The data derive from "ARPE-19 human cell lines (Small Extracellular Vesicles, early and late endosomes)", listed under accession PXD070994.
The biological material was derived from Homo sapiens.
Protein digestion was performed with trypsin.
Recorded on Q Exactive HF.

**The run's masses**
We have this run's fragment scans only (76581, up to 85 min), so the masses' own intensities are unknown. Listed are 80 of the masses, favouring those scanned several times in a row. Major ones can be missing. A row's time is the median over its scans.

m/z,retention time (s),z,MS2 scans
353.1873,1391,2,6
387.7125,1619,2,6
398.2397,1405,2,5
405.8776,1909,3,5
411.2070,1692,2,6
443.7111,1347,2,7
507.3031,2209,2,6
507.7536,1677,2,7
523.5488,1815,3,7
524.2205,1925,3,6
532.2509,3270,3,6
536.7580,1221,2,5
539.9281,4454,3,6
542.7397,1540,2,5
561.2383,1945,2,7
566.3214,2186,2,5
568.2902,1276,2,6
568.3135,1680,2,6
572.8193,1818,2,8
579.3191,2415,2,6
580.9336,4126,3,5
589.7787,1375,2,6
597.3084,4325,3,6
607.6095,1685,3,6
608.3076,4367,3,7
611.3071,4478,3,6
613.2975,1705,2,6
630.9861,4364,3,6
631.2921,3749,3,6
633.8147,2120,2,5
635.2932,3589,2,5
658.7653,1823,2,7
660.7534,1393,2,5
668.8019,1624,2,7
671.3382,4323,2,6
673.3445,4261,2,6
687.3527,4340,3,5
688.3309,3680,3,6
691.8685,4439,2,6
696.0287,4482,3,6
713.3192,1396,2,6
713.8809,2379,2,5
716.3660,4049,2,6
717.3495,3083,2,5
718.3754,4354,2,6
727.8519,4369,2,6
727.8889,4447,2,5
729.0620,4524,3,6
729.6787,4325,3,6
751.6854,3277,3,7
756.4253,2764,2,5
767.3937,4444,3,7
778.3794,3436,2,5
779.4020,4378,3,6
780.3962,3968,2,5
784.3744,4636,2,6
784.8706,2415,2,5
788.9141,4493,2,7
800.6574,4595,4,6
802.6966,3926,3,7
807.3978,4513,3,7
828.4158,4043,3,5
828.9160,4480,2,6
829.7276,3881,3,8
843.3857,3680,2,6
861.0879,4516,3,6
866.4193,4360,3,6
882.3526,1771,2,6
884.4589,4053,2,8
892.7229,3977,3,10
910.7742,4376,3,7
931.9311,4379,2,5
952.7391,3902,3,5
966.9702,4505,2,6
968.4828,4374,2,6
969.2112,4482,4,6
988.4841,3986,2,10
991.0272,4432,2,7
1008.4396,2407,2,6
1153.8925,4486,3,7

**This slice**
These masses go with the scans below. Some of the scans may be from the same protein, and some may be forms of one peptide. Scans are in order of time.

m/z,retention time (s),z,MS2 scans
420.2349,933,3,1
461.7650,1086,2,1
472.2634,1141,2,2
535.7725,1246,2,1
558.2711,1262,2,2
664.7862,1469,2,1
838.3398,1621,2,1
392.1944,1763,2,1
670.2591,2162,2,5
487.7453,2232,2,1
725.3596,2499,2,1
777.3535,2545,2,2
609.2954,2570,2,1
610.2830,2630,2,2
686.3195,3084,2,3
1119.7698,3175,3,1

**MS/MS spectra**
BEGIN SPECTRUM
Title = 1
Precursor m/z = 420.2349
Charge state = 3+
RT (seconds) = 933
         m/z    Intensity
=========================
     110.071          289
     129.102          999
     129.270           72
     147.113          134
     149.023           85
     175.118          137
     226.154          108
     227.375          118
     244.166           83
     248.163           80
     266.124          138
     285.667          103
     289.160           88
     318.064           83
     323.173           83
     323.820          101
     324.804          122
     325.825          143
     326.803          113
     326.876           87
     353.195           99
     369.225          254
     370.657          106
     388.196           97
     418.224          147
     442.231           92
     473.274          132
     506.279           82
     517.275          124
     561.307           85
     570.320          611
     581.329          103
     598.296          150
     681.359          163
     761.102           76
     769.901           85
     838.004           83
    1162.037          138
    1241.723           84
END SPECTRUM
Matched peaks:
mz,ion
147.113,y1
248.163,y2
473.274,y4
570.320,y5
285.667,y5++
418.224,y7++
517.275,y9++
581.329,y10++
226.154,b2
561.307,b5
506.279,b9++
129.102,y1-H2O
681.359,y6-NH3
323.173,int. QPP
110.071,immonium H
Best match: PKPTHQPPQTK (0.99)

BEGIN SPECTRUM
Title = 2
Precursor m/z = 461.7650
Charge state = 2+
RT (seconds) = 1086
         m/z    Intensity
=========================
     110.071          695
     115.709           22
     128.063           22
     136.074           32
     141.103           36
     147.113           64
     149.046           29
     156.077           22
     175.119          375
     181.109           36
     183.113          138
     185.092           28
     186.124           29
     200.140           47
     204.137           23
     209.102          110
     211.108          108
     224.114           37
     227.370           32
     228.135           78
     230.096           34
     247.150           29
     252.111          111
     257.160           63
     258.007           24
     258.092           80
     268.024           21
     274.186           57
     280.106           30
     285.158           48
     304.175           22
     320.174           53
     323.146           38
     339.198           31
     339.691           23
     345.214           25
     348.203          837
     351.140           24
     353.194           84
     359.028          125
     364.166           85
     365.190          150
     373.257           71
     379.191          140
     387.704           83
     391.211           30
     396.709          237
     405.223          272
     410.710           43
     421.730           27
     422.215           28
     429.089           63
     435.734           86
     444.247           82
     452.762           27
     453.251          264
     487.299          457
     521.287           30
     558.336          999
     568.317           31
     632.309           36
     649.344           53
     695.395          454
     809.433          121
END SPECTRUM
Matched peaks:
mz,ion
175.119,y1
274.186,y2
373.257,y3
487.299,y4
558.336,y5
695.395,y6
348.203,y6++
809.433,y7
405.223,y7++
228.135,b2
365.190,b3
649.344,b6
257.160,y2-NH3
339.691,y6-NH3++
396.709,y7-NH3++
211.108,b2-NH3
632.309,b6-NH3
200.140,a2
452.762,parent-H2O++
453.251,parent-NH3++
181.109,int. HA-CO
209.102,int. HA
224.114,int. NH-CO
252.111,int. NH
285.158,int. ANV
323.146,int. NHA
422.215,int. HANV
110.071,immonium H
Best match: LNHANVVR (0.99)

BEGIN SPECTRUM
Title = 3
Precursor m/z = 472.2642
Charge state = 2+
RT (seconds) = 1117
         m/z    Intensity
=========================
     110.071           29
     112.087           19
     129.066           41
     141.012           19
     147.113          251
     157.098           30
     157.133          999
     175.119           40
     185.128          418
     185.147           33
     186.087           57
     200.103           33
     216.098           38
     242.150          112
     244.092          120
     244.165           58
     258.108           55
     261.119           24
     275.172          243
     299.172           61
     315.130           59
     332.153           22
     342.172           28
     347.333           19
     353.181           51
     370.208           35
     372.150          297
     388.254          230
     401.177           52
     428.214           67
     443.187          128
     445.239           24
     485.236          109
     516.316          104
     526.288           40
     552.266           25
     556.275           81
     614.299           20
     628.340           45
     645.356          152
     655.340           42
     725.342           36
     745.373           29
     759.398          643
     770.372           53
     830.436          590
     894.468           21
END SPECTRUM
Matched peaks:
mz,ion
147.113,y1
275.172,y2
388.254,y3
516.316,y4
645.356,y5
759.398,y6
830.436,y7
185.128,b2
299.172,b3
428.214,b4
556.275,b5
157.133,a2
186.087,int. AN
216.098,int. NE-CO
242.150,int. QI
244.092,int. NE
258.108,int. EQ
315.130,int. ANE
370.208,int. QIQ
372.150,int. NEQ
443.187,int. ANEQ
485.236,int. NEQI
Best match: LANEQIQK (0.99)

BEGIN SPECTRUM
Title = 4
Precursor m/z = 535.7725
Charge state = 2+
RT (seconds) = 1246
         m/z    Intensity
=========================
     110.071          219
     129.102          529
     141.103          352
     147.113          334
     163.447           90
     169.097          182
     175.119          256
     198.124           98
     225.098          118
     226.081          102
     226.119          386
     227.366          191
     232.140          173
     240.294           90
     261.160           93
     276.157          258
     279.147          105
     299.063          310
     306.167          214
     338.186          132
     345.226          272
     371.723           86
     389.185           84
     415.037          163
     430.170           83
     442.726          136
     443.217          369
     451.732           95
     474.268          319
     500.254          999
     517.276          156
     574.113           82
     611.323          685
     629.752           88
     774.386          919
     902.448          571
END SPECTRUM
Matched peaks:
mz,ion
175.119,y1
232.140,y2
345.226,y3
474.268,y4
611.323,y5
306.167,y5++
774.386,y6
902.448,y7
451.732,y7++
500.254,y8++
169.097,b2
442.726,y7-H2O++
443.217,y7-NH3++
279.147,b3-H2O
141.103,a2
198.124,int. PQ-CO
226.119,int. PQ
389.185,int. PQY
430.170,int. YHE
110.071,immonium H
Best match: APQYHEIGR (0.99)

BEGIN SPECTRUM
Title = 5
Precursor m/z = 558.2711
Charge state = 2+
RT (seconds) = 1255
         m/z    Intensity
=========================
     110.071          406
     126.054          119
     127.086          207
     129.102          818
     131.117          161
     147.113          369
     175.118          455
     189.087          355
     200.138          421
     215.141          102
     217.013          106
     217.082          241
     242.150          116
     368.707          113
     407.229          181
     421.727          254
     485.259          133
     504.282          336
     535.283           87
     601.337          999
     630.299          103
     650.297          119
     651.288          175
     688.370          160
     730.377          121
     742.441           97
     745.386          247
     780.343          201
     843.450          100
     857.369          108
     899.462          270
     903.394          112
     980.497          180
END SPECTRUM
Matched peaks:
mz,ion
147.113,y1
407.229,y3
504.282,y4
601.337,y5
688.370,y6
745.386,y7
421.727,y8++
899.462,y9
217.082,b2
129.102,y1-H2O
189.087,a2
Best match: SEGPGSPPPYK (0.99)

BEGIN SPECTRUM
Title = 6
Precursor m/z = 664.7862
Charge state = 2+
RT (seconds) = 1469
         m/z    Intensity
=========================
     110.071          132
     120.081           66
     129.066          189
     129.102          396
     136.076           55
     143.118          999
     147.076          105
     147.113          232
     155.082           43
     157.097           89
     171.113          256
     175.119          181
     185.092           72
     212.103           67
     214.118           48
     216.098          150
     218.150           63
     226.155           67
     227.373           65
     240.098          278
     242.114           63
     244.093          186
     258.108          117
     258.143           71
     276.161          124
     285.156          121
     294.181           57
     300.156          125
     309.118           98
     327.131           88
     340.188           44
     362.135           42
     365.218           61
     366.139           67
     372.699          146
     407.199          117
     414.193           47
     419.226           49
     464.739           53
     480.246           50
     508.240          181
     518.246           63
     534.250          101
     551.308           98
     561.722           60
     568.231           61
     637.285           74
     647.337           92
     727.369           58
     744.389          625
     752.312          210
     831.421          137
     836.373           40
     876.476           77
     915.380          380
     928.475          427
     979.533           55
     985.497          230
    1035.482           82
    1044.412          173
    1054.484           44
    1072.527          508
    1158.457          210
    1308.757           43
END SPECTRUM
Matched peaks:
mz,ion
147.113,y1
276.161,y2
407.199,y3
508.240,y4
637.285,y5
752.312,y6
915.380,y7
1044.412,y8
1158.457,y9
171.113,b2
285.156,b3
414.193,b4
129.102,y1-H2O
258.143,y2-H2O
143.118,a2
362.135,int. ETM
136.076,immonium Y
Best match: AVNEYDETMEK (0.99)

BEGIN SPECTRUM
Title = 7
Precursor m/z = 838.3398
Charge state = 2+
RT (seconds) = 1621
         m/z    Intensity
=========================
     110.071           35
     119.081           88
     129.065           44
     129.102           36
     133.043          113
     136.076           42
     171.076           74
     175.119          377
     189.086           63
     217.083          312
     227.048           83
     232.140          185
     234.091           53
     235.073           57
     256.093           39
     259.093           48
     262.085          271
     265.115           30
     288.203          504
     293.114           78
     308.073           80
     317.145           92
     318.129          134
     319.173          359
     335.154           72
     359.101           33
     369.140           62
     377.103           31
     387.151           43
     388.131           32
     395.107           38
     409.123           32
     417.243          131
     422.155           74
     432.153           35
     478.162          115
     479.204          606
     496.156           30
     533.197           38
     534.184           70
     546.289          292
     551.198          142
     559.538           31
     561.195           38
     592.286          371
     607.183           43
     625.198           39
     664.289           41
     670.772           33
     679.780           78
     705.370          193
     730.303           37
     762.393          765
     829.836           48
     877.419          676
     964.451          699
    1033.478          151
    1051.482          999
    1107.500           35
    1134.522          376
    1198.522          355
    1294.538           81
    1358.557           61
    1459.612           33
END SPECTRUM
Matched peaks:
mz,ion
175.119,y1
232.140,y2
319.173,y3
479.204,y4
592.286,y5
705.370,y6
762.393,y7
877.419,y8
964.451,y9
1051.482,y10
1198.522,y11
1358.557,y12
679.780,y12++
1459.612,y13
730.303,y13++
217.083,b2
318.129,b3
478.162,b4
625.198,b5
1033.478,y10-H2O
1134.522,y11-CH4SO
670.772,y12-H2O++
561.195,b5-CH4SO
607.183,b5-H2O
189.086,a2
829.836,parent-NH3++
234.091,int. TC(+57.02)-CO
235.073,int. M(+15.99)S
262.085,int. TC(+57.02)
308.073,int. C(+57.02)M(+15.99)
395.107,int. C(+57.02)M(+15.99)S
409.123,int. TC(+57.02)M(+15.99)
496.156,int. TC(+57.02)M(+15.99)S
133.043,immonium C(cam)
Best match: TDTC(+57.02)M(+15.99)SSN(+0.98)GLLC(+57.02)SGR (0.99)

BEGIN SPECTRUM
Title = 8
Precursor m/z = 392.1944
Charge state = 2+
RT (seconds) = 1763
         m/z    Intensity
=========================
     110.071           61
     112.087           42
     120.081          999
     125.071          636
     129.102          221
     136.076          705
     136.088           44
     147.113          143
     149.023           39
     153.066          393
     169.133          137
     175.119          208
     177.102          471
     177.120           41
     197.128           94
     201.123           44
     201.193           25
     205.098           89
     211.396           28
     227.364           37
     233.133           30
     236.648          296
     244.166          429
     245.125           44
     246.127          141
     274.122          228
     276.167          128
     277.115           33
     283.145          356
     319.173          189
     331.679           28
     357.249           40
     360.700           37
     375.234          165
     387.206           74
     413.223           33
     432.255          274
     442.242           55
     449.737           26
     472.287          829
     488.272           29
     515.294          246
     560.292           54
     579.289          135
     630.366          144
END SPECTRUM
Matched peaks:
mz,ion
175.119,y1
319.173,y3
432.255,y4
579.289,y5
205.098,b2
245.125,y2-NH3
515.294,y5-CH4SO
177.102,a2
112.087,immonium R-NH3
120.081,immonium F
Best match: GFM(+15.99)LGSR (0.95)

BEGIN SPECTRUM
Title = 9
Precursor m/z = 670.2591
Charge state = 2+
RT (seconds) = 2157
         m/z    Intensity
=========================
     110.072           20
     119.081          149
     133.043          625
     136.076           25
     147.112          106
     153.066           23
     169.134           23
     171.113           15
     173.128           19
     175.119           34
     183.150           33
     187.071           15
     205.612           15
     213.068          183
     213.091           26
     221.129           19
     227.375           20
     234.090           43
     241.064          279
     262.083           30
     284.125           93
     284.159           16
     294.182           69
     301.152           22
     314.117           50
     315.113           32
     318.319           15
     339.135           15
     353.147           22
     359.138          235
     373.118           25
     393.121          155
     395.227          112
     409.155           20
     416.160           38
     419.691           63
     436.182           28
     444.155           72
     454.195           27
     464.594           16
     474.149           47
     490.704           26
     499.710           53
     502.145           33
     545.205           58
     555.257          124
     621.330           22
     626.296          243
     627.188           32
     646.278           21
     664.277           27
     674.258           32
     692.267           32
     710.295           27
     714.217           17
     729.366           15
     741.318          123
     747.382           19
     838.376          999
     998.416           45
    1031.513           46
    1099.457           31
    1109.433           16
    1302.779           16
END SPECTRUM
Matched peaks:
mz,ion
147.112,y1
294.182,y2
395.227,y3
555.257,y4
626.296,y5
741.318,y6
838.376,y7
419.691,y7++
998.416,y8
499.710,y8++
1099.457,y9
241.064,b2
502.145,b4
714.217,b6
490.704,y8-H2O++
213.068,a2
314.117,a3
474.149,a4
187.071,int. DA
234.090,int. TC(+57.02)-CO
262.083,int. TC(+57.02)
284.125,int. PDA
359.138,int. PTC(+57.02)
373.118,int. C(+57.02)PD
409.155,int. C(+57.02)TF
444.155,int. C(+57.02)PDA
545.205,int. PDAC(+57.02)T
692.267,int. PDAC(+57.02)TF
133.043,immonium C(cam)
Best match: C(+39.99)PTC(+57.02)PDAC(+57.02)TFK (0.75)

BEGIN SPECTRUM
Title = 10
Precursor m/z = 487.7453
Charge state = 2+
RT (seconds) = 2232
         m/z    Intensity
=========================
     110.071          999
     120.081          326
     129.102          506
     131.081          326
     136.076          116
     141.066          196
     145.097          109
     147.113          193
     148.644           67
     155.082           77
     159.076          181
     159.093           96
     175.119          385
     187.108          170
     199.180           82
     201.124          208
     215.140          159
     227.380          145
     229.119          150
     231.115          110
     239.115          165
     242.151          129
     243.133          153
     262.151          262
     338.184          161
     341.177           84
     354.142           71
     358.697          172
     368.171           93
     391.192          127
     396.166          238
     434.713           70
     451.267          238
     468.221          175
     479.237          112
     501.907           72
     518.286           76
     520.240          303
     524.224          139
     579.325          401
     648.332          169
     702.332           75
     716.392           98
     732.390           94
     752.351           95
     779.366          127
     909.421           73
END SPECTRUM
Matched peaks:
mz,ion
175.119,y1
338.184,y2
451.267,y3
579.325,y4
716.392,y5
358.697,y5++
396.166,b3
524.224,b4
231.115,a2
368.171,a3
479.237,parent-NH3++
242.151,int. QL
110.071,immonium H
120.081,immonium F
136.076,immonium Y
Best match: (-17.03)-QFHQLYR (0.99)

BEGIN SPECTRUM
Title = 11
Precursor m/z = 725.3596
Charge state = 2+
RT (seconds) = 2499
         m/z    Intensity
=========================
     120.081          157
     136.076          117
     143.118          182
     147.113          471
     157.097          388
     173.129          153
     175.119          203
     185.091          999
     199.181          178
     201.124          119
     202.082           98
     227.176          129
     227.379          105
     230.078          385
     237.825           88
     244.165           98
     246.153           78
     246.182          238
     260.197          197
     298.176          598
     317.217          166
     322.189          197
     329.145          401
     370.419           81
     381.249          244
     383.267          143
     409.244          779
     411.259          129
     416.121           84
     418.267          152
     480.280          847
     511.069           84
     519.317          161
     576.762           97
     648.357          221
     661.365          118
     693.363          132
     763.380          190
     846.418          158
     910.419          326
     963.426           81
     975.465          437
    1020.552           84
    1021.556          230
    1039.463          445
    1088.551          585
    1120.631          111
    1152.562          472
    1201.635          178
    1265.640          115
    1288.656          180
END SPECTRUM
Matched peaks:
mz,ion
147.113,y1
260.197,y2
418.267,y4
519.317,y5
648.357,y6
763.380,y7
910.419,y8
1039.463,y9
1265.640,y11
185.091,b2
298.176,b3
411.259,b4
846.418,y8-CH4SO
975.465,y9-CH4SO
1088.551,y10-CH4SO
1201.635,y11-CH4SO
1288.656,y12-CH4SO
157.097,a2
383.267,a4
693.363,parent-CH4SO++
Best match: PSILEM(+15.99)DETSALK (0.99)

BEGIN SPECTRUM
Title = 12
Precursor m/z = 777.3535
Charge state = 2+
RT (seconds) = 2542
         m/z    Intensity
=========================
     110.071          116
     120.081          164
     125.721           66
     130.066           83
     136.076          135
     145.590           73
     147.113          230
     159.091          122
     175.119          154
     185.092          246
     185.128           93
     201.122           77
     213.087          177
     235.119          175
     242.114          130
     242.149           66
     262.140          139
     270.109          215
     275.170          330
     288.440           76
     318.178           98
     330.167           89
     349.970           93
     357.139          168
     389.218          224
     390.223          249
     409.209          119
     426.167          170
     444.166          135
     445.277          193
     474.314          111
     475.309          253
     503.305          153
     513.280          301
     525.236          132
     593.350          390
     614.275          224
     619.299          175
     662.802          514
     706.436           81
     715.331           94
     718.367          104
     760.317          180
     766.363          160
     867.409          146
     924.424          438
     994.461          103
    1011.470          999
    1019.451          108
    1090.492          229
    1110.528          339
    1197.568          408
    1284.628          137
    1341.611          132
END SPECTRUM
Matched peaks:
mz,ion
175.119,y1
619.299,y6
766.363,y7
867.409,y8
924.424,y9
1011.470,y10
1110.528,y11
1197.568,y12
1341.611,y14
213.087,b2
270.109,b3
357.139,b4
444.166,b5
994.461,y10-NH3
662.802,y14-NH3++
426.167,b5-H2O
525.236,b6-H2O
185.092,a2
242.114,a3
120.081,immonium F
Best match: DPGSSVSGTFGC(+57.02)LGGR (0.99)

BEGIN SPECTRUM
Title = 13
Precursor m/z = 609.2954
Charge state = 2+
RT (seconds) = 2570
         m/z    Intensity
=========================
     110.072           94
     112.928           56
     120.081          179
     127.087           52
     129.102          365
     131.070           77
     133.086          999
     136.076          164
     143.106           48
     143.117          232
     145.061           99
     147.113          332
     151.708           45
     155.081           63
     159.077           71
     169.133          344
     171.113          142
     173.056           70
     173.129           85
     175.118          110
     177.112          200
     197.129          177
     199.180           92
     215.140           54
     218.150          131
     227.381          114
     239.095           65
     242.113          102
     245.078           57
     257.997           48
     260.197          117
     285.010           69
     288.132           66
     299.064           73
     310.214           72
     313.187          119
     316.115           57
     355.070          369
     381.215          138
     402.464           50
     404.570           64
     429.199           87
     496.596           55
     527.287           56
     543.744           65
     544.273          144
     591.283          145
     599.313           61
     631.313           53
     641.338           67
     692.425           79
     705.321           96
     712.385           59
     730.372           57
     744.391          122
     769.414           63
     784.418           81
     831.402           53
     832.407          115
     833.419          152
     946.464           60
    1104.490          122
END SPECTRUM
Matched peaks:
mz,ion
147.113,y1
218.150,y2
381.215,y3
544.273,y4
831.402,y6
1104.490,y9
171.113,b2
129.102,y1-H2O
543.744,y9-H2O++
143.117,a2
136.076,immonium Y
Best match: LGTDTWYYAK (0.99)
Further peaks fit a co-eluting peptide: SGPVILADEIKNPAM(+15.99)EK (3+), giving b2 145.061, b3 242.113, y5 591.283, y6 705.321, y7 833.419

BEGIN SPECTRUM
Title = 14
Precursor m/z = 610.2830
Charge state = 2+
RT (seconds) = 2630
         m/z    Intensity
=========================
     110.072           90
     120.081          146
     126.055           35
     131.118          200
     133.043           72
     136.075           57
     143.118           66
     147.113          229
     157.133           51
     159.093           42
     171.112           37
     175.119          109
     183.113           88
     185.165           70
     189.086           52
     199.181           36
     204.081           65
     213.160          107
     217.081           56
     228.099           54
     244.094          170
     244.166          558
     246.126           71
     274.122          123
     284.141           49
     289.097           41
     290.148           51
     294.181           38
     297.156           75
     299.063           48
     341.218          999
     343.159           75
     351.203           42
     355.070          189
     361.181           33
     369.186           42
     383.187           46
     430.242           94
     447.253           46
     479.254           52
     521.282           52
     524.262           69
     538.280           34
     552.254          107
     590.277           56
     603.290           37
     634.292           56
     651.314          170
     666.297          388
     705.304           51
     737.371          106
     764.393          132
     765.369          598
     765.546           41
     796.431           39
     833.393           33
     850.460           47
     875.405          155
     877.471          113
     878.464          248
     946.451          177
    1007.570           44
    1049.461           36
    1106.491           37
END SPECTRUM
Matched peaks:
mz,ion
147.113,y1
430.242,y3
590.277,y4
705.304,y5
875.405,y7
946.451,y8
1106.491,y9
274.122,b2
246.126,a2
133.043,immonium C(cam)
159.093,immonium W
Best match: LC(+57.02)AGLDC(+57.02)PWK (0.90)

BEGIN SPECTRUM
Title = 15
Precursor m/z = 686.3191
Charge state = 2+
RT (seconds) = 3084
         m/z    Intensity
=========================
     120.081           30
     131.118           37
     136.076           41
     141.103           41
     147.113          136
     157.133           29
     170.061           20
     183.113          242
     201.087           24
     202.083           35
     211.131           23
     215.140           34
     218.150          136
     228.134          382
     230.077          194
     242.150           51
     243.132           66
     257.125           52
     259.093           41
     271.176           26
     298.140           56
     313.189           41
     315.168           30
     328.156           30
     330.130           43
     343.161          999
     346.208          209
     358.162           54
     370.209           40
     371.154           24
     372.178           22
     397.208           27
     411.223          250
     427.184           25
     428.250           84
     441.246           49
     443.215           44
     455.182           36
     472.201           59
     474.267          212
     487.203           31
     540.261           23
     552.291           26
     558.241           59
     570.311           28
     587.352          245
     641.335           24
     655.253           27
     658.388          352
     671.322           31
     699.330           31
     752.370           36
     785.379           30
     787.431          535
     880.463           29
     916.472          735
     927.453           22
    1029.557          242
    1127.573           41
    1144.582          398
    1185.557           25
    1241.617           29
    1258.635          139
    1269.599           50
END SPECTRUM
Matched peaks: no ion series assigned
Best match: no reliable match

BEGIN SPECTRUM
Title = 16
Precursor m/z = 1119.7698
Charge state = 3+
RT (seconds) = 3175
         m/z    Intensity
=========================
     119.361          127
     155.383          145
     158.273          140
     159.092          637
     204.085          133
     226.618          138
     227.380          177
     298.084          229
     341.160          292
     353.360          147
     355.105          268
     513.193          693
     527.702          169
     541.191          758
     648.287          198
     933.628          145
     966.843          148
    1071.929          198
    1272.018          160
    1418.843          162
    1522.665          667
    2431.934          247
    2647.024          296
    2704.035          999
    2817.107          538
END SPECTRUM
Matched peaks:
mz,ion
648.287,y5
1522.665,y12
1071.929,y17++
2431.934,y19
2647.024,y21
2704.035,y22
2817.107,y23
298.084,b3
355.105,b4
541.191,b5
513.193,a5
341.160,int. PGW
159.092,immonium W
Best match: C(+39.99)GPGWLGSQC(+57.02)EC(+57.02)SEEDYRPSQQDEC(+57.02)SPR (0.35)

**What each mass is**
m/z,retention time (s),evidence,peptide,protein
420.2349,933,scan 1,PKPTHQPPQTK,ANTXR2
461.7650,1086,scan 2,LNHANVVR,PTK7
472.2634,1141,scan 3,LANEQIQK,ANTXR2
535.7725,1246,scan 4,APQYHEIGR,SLC4A7
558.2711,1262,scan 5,SEGPGSPPPYK,PTK7
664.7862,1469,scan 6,AVNEYDETMEK,IFT70B (or a close relative)
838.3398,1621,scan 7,TDTC(+57.02)M(+15.99)SSN(+0.98)GLLC(+57.02)SGR,ITGB3
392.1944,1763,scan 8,GFM(+15.99)LGSR,ANTXR2
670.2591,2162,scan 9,C(+39.99)PTC(+57.02)PDAC(+57.02)TFK (uncertain),"ITGB3, if the peptide is right"
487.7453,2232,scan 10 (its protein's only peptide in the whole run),(-17.03)-QFHQLYR,IFT27 (rests on one peptide)
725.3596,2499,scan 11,PSILEM(+15.99)DETSALK,ITGA4
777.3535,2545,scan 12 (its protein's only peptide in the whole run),DPGSSVSGTFGC(+57.02)LGGR,UNC5B (rests on one peptide)
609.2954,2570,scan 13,LGTDTWYYAK,IFT70B (or a close relative)
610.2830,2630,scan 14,LC(+57.02)AGLDC(+57.02)PWK,FAT1
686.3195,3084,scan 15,unknown,-
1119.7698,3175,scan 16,C(+39.99)GPGWLGSQC(+57.02)EC(+57.02)SEEDYRPSQQDEC(+57.02)SPR (only a guess),"ITGB3, if the peptide is right"

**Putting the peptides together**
- Scans 1, 3 and 8: 3 peptides of Anthrax toxin receptor 2 (ANTXR2, P58335). These scans cover residues 126-133, 243-249 and 433-443 of its 489 residues.
- Scans 2 and 5: 2 peptides of Inactive tyrosine-protein kinase 7 (PTK7, Q13308). These scans cover residues 690-700 and 853-860 of its 1070 residues.
- Scans 6 and 13: 2 peptides of Intraflagellar transport protein 70B (IFT70B, Q8N4P2). These scans cover residues 412-422 and 578-587 of its 665 residues. Each could also come from a close relative.